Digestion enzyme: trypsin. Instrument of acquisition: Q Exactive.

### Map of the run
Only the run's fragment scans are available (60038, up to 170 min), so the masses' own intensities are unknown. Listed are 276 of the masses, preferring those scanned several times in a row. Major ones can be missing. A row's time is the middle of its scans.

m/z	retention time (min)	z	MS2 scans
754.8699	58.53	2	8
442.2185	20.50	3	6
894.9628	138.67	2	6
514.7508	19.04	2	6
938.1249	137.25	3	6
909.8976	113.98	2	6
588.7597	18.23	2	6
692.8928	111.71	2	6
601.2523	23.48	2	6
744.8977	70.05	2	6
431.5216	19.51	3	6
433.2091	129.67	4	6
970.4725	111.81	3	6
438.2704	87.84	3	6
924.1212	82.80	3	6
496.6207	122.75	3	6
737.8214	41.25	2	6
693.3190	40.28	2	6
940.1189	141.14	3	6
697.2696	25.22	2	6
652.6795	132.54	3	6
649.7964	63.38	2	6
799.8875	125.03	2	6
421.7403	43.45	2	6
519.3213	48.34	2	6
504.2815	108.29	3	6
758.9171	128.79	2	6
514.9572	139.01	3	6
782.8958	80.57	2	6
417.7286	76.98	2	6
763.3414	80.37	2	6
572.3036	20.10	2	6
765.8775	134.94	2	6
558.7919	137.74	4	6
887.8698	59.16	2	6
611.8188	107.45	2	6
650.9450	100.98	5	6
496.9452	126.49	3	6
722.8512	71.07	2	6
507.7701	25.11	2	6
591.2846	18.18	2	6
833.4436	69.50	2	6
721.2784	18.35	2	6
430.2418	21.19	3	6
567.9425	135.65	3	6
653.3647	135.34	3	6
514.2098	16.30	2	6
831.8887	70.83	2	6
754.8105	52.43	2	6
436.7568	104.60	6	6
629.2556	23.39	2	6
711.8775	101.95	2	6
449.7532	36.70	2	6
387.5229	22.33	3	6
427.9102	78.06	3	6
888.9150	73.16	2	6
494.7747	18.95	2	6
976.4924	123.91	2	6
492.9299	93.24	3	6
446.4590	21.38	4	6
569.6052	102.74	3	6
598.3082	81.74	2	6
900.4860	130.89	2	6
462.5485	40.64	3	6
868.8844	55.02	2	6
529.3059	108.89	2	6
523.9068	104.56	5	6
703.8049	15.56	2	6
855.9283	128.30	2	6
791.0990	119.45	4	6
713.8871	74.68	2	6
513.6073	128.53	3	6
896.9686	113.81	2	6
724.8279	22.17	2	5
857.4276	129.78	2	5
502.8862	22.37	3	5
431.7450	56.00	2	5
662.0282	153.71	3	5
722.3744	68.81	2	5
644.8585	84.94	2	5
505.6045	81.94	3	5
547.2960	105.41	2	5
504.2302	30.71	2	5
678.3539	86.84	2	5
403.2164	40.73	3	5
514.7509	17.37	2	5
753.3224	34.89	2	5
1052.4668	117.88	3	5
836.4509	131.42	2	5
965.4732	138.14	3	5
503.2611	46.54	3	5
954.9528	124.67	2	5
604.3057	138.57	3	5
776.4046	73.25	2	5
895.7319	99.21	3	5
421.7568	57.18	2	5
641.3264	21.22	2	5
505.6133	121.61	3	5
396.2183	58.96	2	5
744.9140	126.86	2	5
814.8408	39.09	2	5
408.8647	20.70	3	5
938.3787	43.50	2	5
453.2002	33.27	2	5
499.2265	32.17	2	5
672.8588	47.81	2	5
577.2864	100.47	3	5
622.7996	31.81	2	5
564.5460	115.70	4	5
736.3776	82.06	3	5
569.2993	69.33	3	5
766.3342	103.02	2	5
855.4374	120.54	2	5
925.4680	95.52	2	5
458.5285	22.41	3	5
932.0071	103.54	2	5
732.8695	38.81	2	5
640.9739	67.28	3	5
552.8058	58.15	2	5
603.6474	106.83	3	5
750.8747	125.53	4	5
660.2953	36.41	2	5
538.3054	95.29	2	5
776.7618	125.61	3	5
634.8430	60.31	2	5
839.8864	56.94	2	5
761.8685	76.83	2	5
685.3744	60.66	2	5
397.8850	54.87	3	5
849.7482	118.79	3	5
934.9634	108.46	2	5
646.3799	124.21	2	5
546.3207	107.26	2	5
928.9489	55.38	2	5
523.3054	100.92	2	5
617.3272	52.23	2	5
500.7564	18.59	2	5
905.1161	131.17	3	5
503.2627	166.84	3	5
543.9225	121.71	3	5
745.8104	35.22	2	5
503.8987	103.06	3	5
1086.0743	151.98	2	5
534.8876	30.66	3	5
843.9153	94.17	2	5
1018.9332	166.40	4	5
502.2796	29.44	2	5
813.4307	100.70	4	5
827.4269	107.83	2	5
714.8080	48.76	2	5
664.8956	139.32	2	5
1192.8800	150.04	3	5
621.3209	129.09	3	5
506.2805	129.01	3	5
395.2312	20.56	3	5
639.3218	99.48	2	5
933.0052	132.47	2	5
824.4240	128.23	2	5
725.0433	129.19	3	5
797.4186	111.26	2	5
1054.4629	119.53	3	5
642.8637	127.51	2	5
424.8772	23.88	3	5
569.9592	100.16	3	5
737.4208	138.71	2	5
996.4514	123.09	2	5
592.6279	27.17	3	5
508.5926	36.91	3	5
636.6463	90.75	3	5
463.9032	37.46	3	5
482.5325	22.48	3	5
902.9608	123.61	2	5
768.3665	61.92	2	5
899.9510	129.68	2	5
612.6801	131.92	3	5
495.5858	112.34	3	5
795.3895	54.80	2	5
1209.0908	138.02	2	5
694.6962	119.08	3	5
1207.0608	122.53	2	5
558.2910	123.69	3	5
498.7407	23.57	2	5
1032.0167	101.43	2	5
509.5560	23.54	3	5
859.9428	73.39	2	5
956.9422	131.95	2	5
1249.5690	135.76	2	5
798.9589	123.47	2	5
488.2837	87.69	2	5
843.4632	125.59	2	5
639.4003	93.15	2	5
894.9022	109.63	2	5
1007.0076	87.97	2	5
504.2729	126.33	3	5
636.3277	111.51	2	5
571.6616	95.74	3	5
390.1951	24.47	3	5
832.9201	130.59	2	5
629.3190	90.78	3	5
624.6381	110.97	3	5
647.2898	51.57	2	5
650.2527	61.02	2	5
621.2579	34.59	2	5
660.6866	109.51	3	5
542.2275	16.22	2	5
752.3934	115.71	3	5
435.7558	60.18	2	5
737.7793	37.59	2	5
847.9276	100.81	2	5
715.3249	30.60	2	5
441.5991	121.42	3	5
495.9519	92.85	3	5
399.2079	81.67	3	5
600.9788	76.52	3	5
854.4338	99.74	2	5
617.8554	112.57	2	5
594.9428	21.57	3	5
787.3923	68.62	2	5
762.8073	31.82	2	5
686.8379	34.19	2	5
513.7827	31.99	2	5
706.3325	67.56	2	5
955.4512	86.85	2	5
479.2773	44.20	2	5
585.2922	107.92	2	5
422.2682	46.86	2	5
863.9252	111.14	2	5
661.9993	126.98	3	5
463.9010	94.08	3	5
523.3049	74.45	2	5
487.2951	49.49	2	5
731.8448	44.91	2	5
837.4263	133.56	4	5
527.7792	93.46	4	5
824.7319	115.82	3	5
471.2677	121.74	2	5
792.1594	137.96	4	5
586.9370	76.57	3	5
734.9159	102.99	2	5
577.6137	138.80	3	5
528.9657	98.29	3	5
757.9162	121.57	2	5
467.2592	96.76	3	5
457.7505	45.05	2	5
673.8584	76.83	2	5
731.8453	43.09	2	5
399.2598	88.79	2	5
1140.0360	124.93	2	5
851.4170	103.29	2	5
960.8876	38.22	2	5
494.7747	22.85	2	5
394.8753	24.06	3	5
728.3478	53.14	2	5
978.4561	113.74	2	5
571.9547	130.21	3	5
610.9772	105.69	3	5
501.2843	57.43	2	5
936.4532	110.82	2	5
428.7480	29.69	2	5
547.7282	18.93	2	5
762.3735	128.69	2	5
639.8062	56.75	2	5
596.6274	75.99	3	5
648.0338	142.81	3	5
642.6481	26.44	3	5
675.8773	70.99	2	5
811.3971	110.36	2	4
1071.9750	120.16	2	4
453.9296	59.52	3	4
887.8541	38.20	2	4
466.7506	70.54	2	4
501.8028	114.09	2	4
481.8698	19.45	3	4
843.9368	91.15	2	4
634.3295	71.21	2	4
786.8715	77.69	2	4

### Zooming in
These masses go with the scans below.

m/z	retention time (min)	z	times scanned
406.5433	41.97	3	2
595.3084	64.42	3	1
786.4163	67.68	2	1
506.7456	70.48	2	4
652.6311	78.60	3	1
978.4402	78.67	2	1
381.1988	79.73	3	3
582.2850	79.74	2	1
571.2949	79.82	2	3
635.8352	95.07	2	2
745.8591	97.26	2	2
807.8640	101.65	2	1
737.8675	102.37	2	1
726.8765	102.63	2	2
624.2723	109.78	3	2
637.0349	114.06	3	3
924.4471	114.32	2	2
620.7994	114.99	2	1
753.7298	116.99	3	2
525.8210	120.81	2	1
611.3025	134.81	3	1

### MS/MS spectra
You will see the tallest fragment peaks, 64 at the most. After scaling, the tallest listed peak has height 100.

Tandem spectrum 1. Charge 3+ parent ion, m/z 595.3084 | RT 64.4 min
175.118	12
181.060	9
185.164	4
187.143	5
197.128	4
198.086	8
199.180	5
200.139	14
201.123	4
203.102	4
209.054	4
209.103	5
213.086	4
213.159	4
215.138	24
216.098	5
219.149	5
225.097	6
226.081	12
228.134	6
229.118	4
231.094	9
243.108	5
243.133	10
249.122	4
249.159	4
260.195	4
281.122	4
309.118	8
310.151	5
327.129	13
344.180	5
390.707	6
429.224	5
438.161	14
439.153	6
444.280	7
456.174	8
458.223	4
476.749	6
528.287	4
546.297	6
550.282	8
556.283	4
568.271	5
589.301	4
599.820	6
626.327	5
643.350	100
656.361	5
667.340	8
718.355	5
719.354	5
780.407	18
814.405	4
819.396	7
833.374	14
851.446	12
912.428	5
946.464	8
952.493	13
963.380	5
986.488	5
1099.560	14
Peaks accounted for: 175.118 -> y1 +R; 546.297 -> y5; 643.350 -> y6 +P; 780.407 -> y7 +H; 390.707 -> y7^2+; 851.446 -> y8 +A; 952.493 -> y9 +T; 476.749 -> y9^2+; 1099.560 -> y10 +F; 550.282 -> y10^2+; 599.820 -> y11^2+ +V; 656.361 -> y12^2+ +L; 243.108 -> b2 +QN; 528.287 -> y5-H2O; 626.327 -> y6-NH3; 225.097 -> b2-H2O; 226.081 -> b2-NH3; 327.129 -> b3-NH3; 456.174 -> b4-NH3; 568.271 -> b5-H2O; 667.340 -> b6-H2O; 814.405 -> b7-H2O; 986.488 -> b9-H2O; 589.301 -> p-H2O^3+; 185.164 -> internal LV-CO; 198.086 -> internal NT-H2O; 203.102 -> internal TE-CO; 209.103 -> internal AH; 213.086 -> internal TE-H2O; 213.159 -> internal LV; 215.138 -> internal EL-CO; 216.098 -> internal NT; 231.094 -> internal TE; 243.133 -> internal EL; 249.122 -> internal FT; 310.151 -> internal TAH; 344.180 -> internal TEL; 458.223 -> internal NTEL
Suggested sequence: QNTELVFTAHPTQAAR
Match probability: 99%

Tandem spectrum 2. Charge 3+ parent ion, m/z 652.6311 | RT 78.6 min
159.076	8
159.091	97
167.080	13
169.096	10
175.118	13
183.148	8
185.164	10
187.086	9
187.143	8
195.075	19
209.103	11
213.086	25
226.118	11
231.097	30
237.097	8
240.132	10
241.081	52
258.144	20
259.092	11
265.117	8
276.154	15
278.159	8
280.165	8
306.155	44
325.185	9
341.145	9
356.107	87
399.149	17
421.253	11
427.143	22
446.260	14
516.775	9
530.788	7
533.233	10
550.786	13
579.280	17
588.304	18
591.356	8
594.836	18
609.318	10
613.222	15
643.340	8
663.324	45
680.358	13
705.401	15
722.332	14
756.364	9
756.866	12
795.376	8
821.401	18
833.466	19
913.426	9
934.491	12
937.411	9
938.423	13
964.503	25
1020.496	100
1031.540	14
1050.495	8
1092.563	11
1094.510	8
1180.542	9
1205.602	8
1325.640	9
Peaks accounted for: 276.154 -> y2 +EK; 446.260 -> y4 +GL; 609.318 -> y5 +Y; 680.358 -> y6 +A; 1020.496 -> y9 +PQD; 579.280 -> y10^2+ +H; 1325.640 -> y12 +PA; 663.324 -> y12^2+; 756.364 -> y13^2+ +W; 259.092 -> b2 +EE; 258.144 -> y2-H2O; 241.081 -> b2-H2O; 356.107 -> b3-H2O; 427.143 -> b4-H2O; 613.222 -> b5-H2O; 231.097 -> a2; 169.096 -> internal PA; 209.103 -> internal AH; 226.118 -> internal PQ; 306.155 -> internal PAH; 341.145 -> internal PQD; 159.091 -> imm. W; 756.866 -> y13^2+ isotope
Suggested sequence: EEDAWPAHPQDAYGLEK
Match probability: 99%

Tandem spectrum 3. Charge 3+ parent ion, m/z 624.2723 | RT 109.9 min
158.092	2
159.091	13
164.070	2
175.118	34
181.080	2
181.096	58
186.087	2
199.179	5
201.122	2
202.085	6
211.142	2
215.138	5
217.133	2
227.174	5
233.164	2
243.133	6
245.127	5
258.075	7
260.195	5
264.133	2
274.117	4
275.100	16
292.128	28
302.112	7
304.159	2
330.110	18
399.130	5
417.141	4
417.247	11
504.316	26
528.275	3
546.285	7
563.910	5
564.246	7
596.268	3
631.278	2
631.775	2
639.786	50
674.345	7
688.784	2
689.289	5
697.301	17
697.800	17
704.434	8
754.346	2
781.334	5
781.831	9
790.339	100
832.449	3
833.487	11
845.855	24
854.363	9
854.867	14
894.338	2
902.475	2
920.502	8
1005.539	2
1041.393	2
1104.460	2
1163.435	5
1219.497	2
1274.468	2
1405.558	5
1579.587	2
Peaks accounted for: no assignments
Suggested sequence: no confident match

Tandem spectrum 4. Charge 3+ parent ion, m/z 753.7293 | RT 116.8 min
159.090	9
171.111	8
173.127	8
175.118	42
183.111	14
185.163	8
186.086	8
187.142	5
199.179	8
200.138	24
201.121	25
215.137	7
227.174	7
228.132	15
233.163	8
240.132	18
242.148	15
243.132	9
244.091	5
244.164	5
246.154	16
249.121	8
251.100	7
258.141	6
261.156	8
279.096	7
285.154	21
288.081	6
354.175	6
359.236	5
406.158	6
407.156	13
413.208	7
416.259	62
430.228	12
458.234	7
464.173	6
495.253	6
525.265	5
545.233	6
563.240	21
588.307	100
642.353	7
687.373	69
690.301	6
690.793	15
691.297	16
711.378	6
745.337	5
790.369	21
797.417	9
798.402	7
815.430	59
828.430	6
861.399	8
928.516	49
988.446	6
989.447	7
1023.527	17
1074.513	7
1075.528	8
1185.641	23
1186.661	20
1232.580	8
Peaks accounted for: 175.118 -> y1 +R; 246.154 -> y2 +A; 359.236 -> y3 +I; 416.259 -> y4 +G; 588.307 -> y6 +GD; 687.373 -> y7 +V; 815.430 -> y8 +Q; 928.516 -> y9 +L; 1185.641 -> y12 +GTV; 279.096 -> b2 +YD; 407.156 -> b3 +Q; 464.173 -> b4 +G; 563.240 -> b5 +V; 691.297 -> b6 +Q; 790.369 -> b7 +V; 861.399 -> b8 +A; 1074.513 -> b10 +NV; 1232.580 -> b12 +GT; 797.417 -> y8-H2O; 798.402 -> y8-NH3; 545.233 -> b5-H2O; 251.100 -> a2; 171.111 -> internal VA; 173.127 -> internal TV-CO; 183.111 -> internal TV-H2O; 186.086 -> internal QG; 200.138 -> internal VQ-CO; 201.121 -> internal TV; 228.132 -> internal VQ; 240.132 -> internal VGT-H2O; 242.148 -> internal LQ; 244.091 -> internal DQ; 258.141 -> internal VGT; 285.154 -> internal QGV; 413.208 -> internal QGVQ
Suggested sequence: YDQGVQVANVGTVLQVGDGIAR
Match probability: 99%

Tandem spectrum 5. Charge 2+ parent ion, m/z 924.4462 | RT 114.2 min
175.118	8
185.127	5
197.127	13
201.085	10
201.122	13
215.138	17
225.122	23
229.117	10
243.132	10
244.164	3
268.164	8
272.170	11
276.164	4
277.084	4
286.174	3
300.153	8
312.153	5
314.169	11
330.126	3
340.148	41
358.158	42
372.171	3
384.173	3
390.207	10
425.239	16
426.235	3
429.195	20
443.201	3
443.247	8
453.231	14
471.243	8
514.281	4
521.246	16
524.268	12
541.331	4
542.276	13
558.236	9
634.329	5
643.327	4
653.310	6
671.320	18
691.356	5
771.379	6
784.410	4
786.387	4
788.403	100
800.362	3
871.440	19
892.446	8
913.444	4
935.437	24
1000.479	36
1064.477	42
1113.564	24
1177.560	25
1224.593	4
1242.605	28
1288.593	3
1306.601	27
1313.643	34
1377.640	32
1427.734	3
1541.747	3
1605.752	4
Peaks accounted for: no assignments
Suggested sequence: no confident match

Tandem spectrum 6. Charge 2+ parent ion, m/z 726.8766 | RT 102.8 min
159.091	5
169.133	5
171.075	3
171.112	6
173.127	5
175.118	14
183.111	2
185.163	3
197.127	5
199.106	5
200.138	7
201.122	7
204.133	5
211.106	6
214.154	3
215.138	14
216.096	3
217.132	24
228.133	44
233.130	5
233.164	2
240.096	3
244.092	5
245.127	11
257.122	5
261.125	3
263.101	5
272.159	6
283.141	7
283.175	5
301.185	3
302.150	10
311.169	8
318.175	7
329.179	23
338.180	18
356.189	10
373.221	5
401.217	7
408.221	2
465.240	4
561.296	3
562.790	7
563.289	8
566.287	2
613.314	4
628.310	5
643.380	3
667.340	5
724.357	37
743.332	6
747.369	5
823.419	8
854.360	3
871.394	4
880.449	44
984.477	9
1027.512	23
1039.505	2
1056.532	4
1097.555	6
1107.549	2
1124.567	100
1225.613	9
Peaks accounted for: 204.133 -> y2 +GK; 318.175 -> y3 +N; 465.240 -> y4 +F; 628.310 -> y5 +Y; 743.332 -> y6 +D; 871.394 -> y7 +Q; 984.477 -> y8 +L; 1097.555 -> y9 +L; 1225.613 -> y10 +Q; 613.314 -> y10^2+; 228.133 -> b2 +VQ; 356.189 -> b3 +Q; 854.360 -> y7-NH3; 211.106 -> b2-NH3; 338.180 -> b3-H2O; 200.138 -> a2
Suggested sequence: VQQLLQDYFNGK
Match probability: 99%

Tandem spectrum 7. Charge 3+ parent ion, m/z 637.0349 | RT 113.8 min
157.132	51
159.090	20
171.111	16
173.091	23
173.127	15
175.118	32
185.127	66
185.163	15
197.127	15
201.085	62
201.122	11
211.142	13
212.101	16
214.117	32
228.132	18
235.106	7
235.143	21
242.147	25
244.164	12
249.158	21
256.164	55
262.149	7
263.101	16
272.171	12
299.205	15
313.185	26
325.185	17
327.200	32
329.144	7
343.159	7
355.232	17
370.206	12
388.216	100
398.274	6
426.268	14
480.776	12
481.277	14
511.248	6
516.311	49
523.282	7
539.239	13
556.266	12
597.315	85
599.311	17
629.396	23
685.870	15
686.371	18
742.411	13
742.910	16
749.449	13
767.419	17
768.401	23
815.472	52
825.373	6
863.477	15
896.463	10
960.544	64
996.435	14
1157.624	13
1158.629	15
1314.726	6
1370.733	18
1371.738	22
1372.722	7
Peaks accounted for: 388.216 -> y4; 516.311 -> y5 +K; 629.396 -> y6 +I; 815.472 -> y7 +W; 1157.624 -> y10 +DNI; 1370.733 -> y13 +GGV; 685.870 -> y13^2+; 742.411 -> y14^2+ +L; 185.127 -> b2 +LA; 256.164 -> b3 +A; 327.200 -> b4 +A; 426.268 -> b5 +V; 370.206 -> y4-H2O; 157.132 -> a2; 299.205 -> a4; 398.274 -> a5; 214.117 -> internal AAA; 228.132 -> internal LGG; 242.147 -> internal AAV; 313.185 -> internal AAAV; 329.144 -> internal VDN; 343.159 -> internal DNI; 355.232 -> internal AAVL; 159.090 -> imm. W; 686.371 -> y13^2+ isotope; 742.910 -> y14^2+ isotope; 1158.629 -> y10 isotope; 1371.738 -> y13 isotope
Suggested sequence: LAAAVLGGVDNIWIKPGSK
Match probability: 99%

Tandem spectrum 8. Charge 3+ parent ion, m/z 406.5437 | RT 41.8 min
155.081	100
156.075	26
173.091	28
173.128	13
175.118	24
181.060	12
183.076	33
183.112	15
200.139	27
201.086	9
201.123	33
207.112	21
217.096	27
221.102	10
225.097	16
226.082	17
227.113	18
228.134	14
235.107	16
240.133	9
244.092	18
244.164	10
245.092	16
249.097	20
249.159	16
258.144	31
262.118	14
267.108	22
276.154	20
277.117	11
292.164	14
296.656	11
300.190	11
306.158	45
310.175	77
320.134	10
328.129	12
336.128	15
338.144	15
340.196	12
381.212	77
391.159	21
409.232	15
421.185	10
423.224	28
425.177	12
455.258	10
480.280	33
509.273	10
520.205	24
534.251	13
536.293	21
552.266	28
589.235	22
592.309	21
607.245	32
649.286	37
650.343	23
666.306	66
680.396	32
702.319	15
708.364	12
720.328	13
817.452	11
Peaks accounted for: 310.175 -> y2 +YK; 381.212 -> y3 +A; 480.280 -> y4 +V; 680.396 -> y6 +SL; 817.452 -> y7 +H; 409.232 -> y7^2+; 509.273 -> y9^2+ +AE; 201.086 -> b2 +EA; 292.164 -> y2-H2O; 183.076 -> b2-H2O; 607.245 -> b6-H2O; 720.328 -> b7-H2O; 173.091 -> a2; 300.190 -> internal SLV; 320.134 -> internal AEH-H2O; 338.144 -> internal AEH; 425.177 -> internal AEHS
Suggested sequence: EAAEHSLVAYK
Match probability: 99%

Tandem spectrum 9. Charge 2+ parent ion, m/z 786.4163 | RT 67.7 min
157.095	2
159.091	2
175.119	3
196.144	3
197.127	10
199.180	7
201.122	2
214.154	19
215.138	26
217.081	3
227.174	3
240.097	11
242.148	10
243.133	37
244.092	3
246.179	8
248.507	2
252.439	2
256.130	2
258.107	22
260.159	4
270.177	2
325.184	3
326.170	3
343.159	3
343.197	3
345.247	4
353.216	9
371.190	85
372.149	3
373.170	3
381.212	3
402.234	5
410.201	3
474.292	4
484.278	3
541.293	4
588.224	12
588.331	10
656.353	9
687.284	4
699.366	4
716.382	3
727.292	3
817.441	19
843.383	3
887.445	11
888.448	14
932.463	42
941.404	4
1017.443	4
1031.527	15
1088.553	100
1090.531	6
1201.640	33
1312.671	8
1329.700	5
Peaks accounted for: 246.179 -> y2 +VK; 345.247 -> y3 +V; 474.292 -> y4 +E; 588.331 -> y5 +N; 716.382 -> y6 +Q; 817.441 -> y7 +T; 932.463 -> y8 +D; 1031.527 -> y9 +V; 1088.553 -> y10 +G; 1201.640 -> y11 +I; 1329.700 -> y12 +Q; 243.133 -> b2 +IE; 371.190 -> b3 +Q; 484.278 -> b4 +I; 541.293 -> b5 +G; 699.366 -> y6-NH3; 1312.671 -> y12-NH3; 656.353 -> y12-H2O^2+; 215.138 -> a2; 343.197 -> a3; 157.095 -> internal GV; 214.154 -> internal QI-CO; 217.081 -> internal DT; 240.097 -> internal EQ-H2O; 242.148 -> internal QI; 244.092 -> internal NE; 258.107 -> internal EQ; 270.177 -> internal IGV; 343.159 -> internal NEV; 372.149 -> internal QNE; 373.170 -> internal GVDT
Suggested sequence: IEQIGVDTQNEVVK
Match probability: 99%

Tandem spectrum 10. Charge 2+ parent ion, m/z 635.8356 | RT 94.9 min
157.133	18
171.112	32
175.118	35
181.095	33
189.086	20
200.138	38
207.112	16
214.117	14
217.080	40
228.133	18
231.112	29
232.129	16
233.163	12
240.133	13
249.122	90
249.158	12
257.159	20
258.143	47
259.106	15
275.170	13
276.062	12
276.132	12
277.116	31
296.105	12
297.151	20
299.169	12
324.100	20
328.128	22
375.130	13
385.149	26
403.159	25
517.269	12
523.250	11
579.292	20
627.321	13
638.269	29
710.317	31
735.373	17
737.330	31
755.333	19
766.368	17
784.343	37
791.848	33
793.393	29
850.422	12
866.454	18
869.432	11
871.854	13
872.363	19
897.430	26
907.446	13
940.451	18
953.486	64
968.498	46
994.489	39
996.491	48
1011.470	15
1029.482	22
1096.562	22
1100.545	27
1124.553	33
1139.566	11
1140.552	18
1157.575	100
Peaks accounted for: 275.170 -> y2 +QK; 866.454 -> y7; 953.486 -> y8 +S; 1100.545 -> y9 +F; 1157.575 -> y10 +G; 579.292 -> y10^2+; 171.112 -> b2 +IG; 784.343 -> b7; 897.430 -> b8 +L; 996.491 -> b9 +V; 1124.553 -> b10 +Q; 257.159 -> y2-H2O; 258.143 -> y2-NH3; 1139.566 -> y10-H2O; 1140.552 -> y10-NH3; 869.432 -> a8; 968.498 -> a9; 1096.562 -> a10; 627.321 -> p-NH3^2+
Suggested sequence: IGFSEVELVQK plus a sodium ion in place of a proton (+21.982 Da), site not determined
Match probability: 90%

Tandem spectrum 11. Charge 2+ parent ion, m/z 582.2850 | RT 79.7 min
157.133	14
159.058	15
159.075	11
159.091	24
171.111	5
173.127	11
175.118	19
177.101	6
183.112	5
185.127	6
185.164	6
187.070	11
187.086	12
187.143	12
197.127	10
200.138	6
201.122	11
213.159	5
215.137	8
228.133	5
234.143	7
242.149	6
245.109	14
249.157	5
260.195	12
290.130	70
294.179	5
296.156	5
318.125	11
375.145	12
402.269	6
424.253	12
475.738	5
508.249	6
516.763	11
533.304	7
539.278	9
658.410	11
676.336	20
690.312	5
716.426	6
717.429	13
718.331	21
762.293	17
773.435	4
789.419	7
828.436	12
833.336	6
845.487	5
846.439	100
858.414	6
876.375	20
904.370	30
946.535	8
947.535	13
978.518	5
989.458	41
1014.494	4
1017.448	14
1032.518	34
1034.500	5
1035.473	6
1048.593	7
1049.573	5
Peaks accounted for: 260.195 -> y2 +IK; 402.269 -> y4 +AA; 539.278 -> y5 +D(+21.98); 676.336 -> y6 +H; 789.419 -> y7 +L; 846.439 -> y8 +G; 1032.518 -> y9 +W; 516.763 -> y9^2+; 318.125 -> b2 +MW; 375.145 -> b3 +G; 762.293 -> b6 +LHD(+21.98); 833.336 -> b7 +A; 904.370 -> b8 +A; 1017.448 -> b9 +I; 828.436 -> y8-H2O; 508.249 -> y9-NH3^2+; 290.130 -> a2; 876.375 -> a8; 989.458 -> a9; 157.133 -> internal AI-CO; 171.111 -> internal GL; 185.127 -> internal AI; 159.091 -> imm. W
Suggested sequence: MWGLHDAAIK with a sodium ion in place of a proton (+21.982 Da) (unlocalised)
Match probability: 90%

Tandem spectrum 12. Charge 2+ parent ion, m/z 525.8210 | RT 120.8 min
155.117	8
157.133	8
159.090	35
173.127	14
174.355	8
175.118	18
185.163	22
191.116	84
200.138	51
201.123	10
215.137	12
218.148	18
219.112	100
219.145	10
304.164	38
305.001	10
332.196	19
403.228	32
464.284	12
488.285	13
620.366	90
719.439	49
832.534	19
Peaks accounted for: 218.148 -> y2 +AK; 464.284 -> y4 +FV; 620.366 -> y6 +GV; 719.439 -> y7 +V; 832.534 -> y8 +L; 219.112 -> b2 +FA; 332.196 -> b3 +L; 488.285 -> b5 +VG; 200.138 -> y2-H2O; 201.123 -> y2-NH3; 191.116 -> a2; 304.164 -> internal GVF
Suggested sequence: FALVGVFVAK
Match probability: 99%

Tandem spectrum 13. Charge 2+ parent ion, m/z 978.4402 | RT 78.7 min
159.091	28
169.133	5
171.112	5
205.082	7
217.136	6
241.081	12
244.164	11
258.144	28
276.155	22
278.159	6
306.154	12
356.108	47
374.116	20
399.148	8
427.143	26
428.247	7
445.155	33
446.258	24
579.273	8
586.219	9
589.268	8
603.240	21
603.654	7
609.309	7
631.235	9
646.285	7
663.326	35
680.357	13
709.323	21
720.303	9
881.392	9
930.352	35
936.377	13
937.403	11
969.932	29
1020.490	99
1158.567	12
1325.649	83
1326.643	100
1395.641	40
Same neutral mass as scan 2, at another charge and at about the same time. Recurring here: scan 2's y2, y4, y6, y9, y10^2+, y12 and y12^2+.
Peaks accounted for: 276.155 -> y2 +EK; 446.258 -> y4 +GL; 680.357 -> y6 +AY; 1020.490 -> y9 +PQD; 579.273 -> y10^2+ +H; 1325.649 -> y12 +PA; 663.326 -> y12^2+; 374.116 -> b3 +EED; 445.155 -> b4 +A; 631.235 -> b5 +W; 936.377 -> b8 +PAH; 258.144 -> y2-H2O; 428.247 -> y4-H2O; 241.081 -> b2-H2O; 356.108 -> b3-H2O; 427.143 -> b4-H2O; 603.240 -> a5; 969.932 -> p-NH3^2+; 171.112 -> internal GL; 306.154 -> internal PAH; 159.091 -> imm. W; 1326.643 -> y12 isotope
Suggested sequence: EEDAWPAHPQDAYGLEK
Match probability: 99%

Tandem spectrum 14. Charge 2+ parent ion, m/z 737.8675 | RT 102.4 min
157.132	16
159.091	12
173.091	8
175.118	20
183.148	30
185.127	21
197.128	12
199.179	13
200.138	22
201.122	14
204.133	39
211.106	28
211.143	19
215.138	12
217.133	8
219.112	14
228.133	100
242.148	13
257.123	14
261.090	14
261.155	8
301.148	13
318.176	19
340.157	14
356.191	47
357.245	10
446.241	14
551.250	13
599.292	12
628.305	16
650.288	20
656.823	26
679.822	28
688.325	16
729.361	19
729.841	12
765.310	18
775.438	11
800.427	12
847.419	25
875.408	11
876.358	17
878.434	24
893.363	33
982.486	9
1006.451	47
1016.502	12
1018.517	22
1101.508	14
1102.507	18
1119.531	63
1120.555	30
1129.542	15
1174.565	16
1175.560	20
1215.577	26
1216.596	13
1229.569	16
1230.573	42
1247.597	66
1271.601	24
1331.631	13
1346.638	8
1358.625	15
Compared with scan 6, this peptide measures about 21.98 Da heavier. The peaks in common include scan 6's b2, b3, y2, y3 and y5. Moved by the same mass: that scan's y6 to 765.310, y7 to 893.363, y8 to 1006.451, y9 to 1119.531, y10 to 1247.597.
Peaks accounted for: 204.133 -> y2 +GK; 318.176 -> y3 +N; 628.305 -> y5 +YF; 765.310 -> y6 +D(+21.98); 893.363 -> y7 +Q; 1006.451 -> y8 +L; 1119.531 -> y9 +L; 1247.597 -> y10 +Q; 688.325 -> y11^2+ +Q; 228.133 -> b2 +VQ; 356.191 -> b3 +Q; 847.419 -> b7; 1271.601 -> b10 +YFN; 301.148 -> y3-NH3; 876.358 -> y7-NH3; 1101.508 -> y9-H2O; 1102.507 -> y9-NH3; 1229.569 -> y10-H2O; 1230.573 -> y10-NH3; 1358.625 -> y11-NH3; 679.822 -> y11-NH3^2+; 211.106 -> b2-NH3; 200.138 -> a2; 729.361 -> p-NH3^2+; 242.148 -> internal QL; 257.123 -> internal QQ
Suggested sequence: VQQLLQDYFNGK, carrying a sodium ion in place of a proton (+21.982 Da) at an undetermined site
Match probability: 90%

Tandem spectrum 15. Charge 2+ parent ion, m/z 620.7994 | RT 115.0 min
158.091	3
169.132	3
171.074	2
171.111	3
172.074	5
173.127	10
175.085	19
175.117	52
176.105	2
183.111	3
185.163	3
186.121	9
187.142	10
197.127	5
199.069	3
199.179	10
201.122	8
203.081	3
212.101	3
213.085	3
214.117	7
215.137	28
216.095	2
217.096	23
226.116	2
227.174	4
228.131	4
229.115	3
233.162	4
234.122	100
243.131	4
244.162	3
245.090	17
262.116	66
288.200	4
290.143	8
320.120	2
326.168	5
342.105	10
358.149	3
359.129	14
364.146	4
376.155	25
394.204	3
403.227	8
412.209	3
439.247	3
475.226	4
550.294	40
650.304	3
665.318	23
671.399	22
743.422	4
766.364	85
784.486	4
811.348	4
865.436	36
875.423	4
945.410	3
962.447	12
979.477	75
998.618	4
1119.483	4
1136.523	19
Peaks accounted for: 175.117 -> y1 +R; 290.143 -> y2 +D; 403.227 -> y3 +I; 550.294 -> y4 +F; 665.318 -> y5 +D; 766.364 -> y6 +T; 865.436 -> y7 +V; 979.477 -> y8 +N; 262.116 -> b2 +NF; 376.155 -> b3 +N; 475.226 -> b4 +V; 158.091 -> y1-NH3; 962.447 -> y8-NH3; 245.090 -> b2-NH3; 358.149 -> b3-H2O; 359.129 -> b3-NH3; 234.122 -> a2; 173.127 -> internal VT-CO; 183.111 -> internal VT-H2O; 186.121 -> internal NV-CO; 201.122 -> internal VT; 214.117 -> internal NV; 229.115 -> internal ID; 364.146 -> internal TDF
Suggested sequence: NFNVTDFIDR
Match probability: 99%

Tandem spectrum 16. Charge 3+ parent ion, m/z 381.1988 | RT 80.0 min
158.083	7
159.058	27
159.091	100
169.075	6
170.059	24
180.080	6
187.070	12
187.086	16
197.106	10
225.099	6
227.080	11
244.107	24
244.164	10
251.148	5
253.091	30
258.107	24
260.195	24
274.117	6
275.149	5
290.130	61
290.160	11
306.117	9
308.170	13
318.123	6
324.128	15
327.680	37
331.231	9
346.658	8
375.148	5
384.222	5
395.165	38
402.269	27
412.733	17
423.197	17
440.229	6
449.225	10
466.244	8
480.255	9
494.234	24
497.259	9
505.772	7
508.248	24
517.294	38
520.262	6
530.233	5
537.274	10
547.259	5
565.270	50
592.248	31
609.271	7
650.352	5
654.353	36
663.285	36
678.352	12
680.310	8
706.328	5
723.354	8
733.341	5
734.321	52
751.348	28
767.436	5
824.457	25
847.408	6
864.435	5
Against scan 11, the neutral mass is about 21.98 Da lighter. Shared peaks include scan 11's b2, b3, y2 and y4. Shifted by that mass, divided by the ion's charge: scan 11's y5 to 517.294, y6 to 654.353, y7 to 767.436, y8 to 824.457, y9^2+ to 505.772.
Peaks accounted for: 260.195 -> y2 +IK; 331.231 -> y3 +A; 402.269 -> y4 +A; 517.294 -> y5 +D; 654.353 -> y6 +H; 327.680 -> y6^2+; 767.436 -> y7 +L; 384.222 -> y7^2+; 824.457 -> y8 +G; 412.733 -> y8^2+; 505.772 -> y9^2+ +W; 318.123 -> b2 +MW; 375.148 -> b3 +G; 497.259 -> y9-NH3^2+; 290.130 -> a2; 258.107 -> internal DAA; 308.170 -> internal GLH; 324.128 -> internal HDA; 395.165 -> internal HDAA; 423.197 -> internal GLHD; 159.091 -> imm. W
Suggested sequence: MWGLHDAAIK
Match probability: 99%

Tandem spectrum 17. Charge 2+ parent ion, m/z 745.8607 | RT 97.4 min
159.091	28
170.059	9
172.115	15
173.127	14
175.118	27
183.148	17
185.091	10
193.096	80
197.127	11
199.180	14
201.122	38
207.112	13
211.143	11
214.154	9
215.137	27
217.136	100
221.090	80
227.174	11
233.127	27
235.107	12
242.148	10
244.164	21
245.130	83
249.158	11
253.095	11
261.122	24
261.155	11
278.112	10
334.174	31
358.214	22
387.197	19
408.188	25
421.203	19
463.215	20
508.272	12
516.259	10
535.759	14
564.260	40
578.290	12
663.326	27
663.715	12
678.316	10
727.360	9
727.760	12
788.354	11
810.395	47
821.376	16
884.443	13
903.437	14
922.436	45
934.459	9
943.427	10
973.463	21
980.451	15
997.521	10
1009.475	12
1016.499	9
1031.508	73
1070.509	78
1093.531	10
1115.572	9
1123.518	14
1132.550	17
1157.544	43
Peaks accounted for: 564.260 -> y5; 663.326 -> y6 +V; 810.395 -> y7 +F; 973.463 -> y8 +Y; 1070.509 -> y9 +P; 535.759 -> y9^2+; 1157.544 -> y10 +S; 221.090 -> b2 +GY; 334.174 -> b3 +L; 421.203 -> b4 +S; 193.096 -> a2; 408.188 -> internal PYF
Suggested sequence: GYLSPYFVSNSEK
Match probability: 75%

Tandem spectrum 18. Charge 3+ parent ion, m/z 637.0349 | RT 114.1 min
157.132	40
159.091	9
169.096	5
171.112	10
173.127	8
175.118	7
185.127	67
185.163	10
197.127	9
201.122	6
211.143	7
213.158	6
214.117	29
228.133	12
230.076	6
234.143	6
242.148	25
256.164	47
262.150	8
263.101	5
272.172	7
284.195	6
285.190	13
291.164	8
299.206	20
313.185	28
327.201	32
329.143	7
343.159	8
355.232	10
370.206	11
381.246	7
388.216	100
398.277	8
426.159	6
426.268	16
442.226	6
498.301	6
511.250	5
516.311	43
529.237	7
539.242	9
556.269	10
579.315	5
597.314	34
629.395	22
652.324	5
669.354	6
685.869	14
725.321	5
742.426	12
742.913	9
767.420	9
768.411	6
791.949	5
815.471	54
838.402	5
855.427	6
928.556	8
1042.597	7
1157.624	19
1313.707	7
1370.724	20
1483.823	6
Same precursor as scan 7 and at about the same time. Shared peaks include that scan's b5, y4, y5, y6, y7, y10, y13 and y13^2+.
Peaks accounted for: 234.143 -> y2 +SK; 291.164 -> y3 +G; 388.216 -> y4 +P; 516.311 -> y5 +K; 629.395 -> y6 +I; 815.471 -> y7 +W; 928.556 -> y8 +I; 1042.597 -> y9 +N; 1157.624 -> y10 +D; 579.315 -> y10^2+; 1313.707 -> y12 +GV; 1370.724 -> y13 +G; 685.869 -> y13^2+; 1483.823 -> y14 +L; 791.949 -> y15^2+ +V; 185.127 -> b2 +LA; 256.164 -> b3 +A; 327.201 -> b4 +A; 426.268 -> b5 +V; 370.206 -> y4-H2O; 498.301 -> y5-H2O; 157.132 -> a2; 299.206 -> a4; 171.112 -> internal AV; 185.163 -> internal VL-CO; 213.158 -> internal VL; 214.117 -> internal AAA; 228.133 -> internal NI; 230.076 -> internal DN; 242.148 -> internal AAV; 284.195 -> internal AVL; 313.185 -> internal AAAV; 329.143 -> internal VDN; 343.159 -> internal DNI; 355.232 -> internal AAVL; 442.226 -> internal VDNI; 529.237 -> internal DNIW; 159.091 -> imm. W
Suggested sequence: LAAAVLGGVDNIWIKPGSK
Match probability: 99%

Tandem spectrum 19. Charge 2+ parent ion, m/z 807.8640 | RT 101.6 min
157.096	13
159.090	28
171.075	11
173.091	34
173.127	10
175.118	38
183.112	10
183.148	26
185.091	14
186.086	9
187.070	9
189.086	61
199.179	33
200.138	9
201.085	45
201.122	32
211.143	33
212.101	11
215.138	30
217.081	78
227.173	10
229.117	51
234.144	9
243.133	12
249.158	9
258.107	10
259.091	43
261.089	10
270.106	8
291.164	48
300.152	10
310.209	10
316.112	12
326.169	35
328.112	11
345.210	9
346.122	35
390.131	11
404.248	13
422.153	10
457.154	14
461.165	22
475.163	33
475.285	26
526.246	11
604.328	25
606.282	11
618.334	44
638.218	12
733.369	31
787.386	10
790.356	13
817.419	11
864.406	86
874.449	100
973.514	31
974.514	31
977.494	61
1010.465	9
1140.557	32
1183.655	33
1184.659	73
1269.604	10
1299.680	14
Peaks accounted for: 234.144 -> y2 +SK; 291.164 -> y3 +G; 404.248 -> y4 +I; 475.285 -> y5 +A; 604.328 -> y6 +E; 733.369 -> y7 +E; 864.406 -> y8 +M; 977.494 -> y9 +I; 1140.557 -> y10 +Y; 1269.604 -> y11 +E; 217.081 -> b2 +SE; 346.122 -> b3 +E; 475.163 -> b4 +E; 638.218 -> b5 +Y; 328.112 -> b3-H2O; 457.154 -> b4-H2O; 189.086 -> a2; 390.131 -> internal MEE; 422.153 -> internal EEY; 461.165 -> internal MEEA
Suggested sequence: SEEEYIMEEAIGSK
Match probability: 99%
Further peaks fit a co-eluting peptide: AEIDPLVGAQPFQAR (2+, m/z 806.43): 175.118 -> y1; 201.085 -> b2; 526.246 -> b5; 618.334 -> y5; 874.449 -> y8; 973.514 -> y9; 1183.655 -> y11

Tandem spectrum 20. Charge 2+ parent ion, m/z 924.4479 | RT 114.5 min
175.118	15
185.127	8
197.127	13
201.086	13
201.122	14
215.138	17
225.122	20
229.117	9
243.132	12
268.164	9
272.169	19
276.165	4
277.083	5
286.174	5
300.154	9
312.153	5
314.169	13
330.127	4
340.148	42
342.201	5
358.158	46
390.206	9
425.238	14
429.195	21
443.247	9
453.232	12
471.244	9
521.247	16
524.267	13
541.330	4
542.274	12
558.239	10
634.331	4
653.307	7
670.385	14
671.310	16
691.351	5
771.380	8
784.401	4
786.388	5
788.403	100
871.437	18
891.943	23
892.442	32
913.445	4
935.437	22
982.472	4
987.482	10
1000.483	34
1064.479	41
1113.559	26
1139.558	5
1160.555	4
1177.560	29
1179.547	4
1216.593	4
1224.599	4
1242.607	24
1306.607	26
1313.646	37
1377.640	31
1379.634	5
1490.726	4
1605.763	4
Peaks accounted for: no assignments
Suggested sequence: no confident match

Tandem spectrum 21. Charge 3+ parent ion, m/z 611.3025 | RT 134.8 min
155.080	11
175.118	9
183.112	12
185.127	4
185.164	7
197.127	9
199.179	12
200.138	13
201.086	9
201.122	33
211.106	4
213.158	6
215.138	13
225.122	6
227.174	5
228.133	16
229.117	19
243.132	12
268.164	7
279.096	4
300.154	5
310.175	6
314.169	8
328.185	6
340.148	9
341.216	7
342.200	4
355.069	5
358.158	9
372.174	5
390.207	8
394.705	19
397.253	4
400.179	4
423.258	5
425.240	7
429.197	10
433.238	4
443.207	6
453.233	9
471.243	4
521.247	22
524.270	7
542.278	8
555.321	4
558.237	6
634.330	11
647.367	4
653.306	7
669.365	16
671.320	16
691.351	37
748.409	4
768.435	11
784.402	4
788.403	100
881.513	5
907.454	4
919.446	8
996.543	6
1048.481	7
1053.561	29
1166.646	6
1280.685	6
Peaks accounted for: no assignments
Suggested sequence: unidentified

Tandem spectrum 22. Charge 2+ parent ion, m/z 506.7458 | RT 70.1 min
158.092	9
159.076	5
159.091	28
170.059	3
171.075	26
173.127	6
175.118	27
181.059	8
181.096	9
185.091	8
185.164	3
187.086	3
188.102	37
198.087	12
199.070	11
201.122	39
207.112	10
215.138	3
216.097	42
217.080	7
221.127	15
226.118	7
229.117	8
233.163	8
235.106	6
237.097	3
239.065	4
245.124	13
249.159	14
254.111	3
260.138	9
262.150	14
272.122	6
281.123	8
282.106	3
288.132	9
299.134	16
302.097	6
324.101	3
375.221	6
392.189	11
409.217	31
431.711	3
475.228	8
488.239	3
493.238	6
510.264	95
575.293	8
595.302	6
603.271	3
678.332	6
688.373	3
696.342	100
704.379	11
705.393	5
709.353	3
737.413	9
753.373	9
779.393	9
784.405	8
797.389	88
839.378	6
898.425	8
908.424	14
Peaks accounted for: 175.118 -> y1 +R; 262.150 -> y2 +S; 409.217 -> y3 +F; 510.264 -> y4 +T; 696.342 -> y5 +W; 797.389 -> y6 +T; 216.097 -> b2 +NT; 158.092 -> y1-NH3; 245.124 -> y2-NH3; 392.189 -> y3-NH3; 493.238 -> y4-NH3; 678.332 -> y5-H2O; 198.087 -> b2-H2O; 199.070 -> b2-NH3; 299.134 -> b3-H2O; 188.102 -> a2; 207.112 -> internal FS-CO; 235.106 -> internal FS; 260.138 -> internal TW-CO; 288.132 -> internal TW; 159.091 -> imm. W
Suggested sequence: NTTWTFSR
Match probability: 99%

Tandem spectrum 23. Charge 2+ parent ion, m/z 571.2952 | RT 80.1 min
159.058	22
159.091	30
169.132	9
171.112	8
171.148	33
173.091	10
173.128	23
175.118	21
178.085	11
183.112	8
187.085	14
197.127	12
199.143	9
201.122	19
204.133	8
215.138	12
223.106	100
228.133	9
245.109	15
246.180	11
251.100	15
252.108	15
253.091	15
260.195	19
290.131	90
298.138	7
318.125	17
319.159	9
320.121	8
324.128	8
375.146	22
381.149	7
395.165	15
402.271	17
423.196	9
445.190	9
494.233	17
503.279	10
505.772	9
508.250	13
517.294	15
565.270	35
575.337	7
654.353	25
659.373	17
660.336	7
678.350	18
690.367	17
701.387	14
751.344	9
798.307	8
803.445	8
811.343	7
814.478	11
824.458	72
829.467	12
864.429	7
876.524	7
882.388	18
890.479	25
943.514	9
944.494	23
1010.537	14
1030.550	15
Same neutral mass as scan 16, in a different charge state and at about the same time. Recurring here: that scan's b2, b3, y2, y4, y5, y6, y8 and y9^2+.
Peaks accounted for: 260.195 -> y2 +IK; 402.271 -> y4 +AA; 517.294 -> y5 +D; 654.353 -> y6 +H; 824.458 -> y8 +GL; 1010.537 -> y9 +W; 505.772 -> y9^2+; 318.125 -> b2 +MW; 375.146 -> b3 +G; 811.343 -> b7; 882.388 -> b8 +A; 290.131 -> a2; 324.128 -> internal HDA; 395.165 -> internal HDAA; 423.196 -> internal GLHD; 159.091 -> imm. W
Suggested sequence: MWGLHDAAIK
Match probability: 99%

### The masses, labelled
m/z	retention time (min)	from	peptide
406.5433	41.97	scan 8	EAAEHSLVAYK
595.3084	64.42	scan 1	QNTELVFTAHPTQAAR
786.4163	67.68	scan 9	IEQIGVDTQNEVVK
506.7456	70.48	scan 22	NTTWTFSR
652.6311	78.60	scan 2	EEDAWPAHPQDAYGLEK
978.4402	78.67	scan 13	EEDAWPAHPQDAYGLEK
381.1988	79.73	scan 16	MWGLHDAAIK
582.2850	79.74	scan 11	MWGLHDAAIK plus a sodium ion in place of a proton (+21.982 Da), site not determined
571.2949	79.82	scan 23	MWGLHDAAIK
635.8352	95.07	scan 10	IGFSEVELVQK with a sodium ion in place of a proton (+21.982 Da); the site is not settled
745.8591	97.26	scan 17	GYLSPYFVSNSEK (uncertain)
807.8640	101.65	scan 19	SEEEYIMEEAIGSK
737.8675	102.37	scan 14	VQQLLQDYFNGK and a sodium ion in place of a proton (+21.982 Da), position not fixed by the fragments
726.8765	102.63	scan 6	VQQLLQDYFNGK
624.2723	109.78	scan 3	unknown
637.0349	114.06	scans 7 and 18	LAAAVLGGVDNIWIKPGSK
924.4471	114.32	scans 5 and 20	unknown
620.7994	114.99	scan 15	NFNVTDFIDR
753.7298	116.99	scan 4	YDQGVQVANVGTVLQVGDGIAR
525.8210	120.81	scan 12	FALVGVFVAK
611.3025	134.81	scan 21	unknown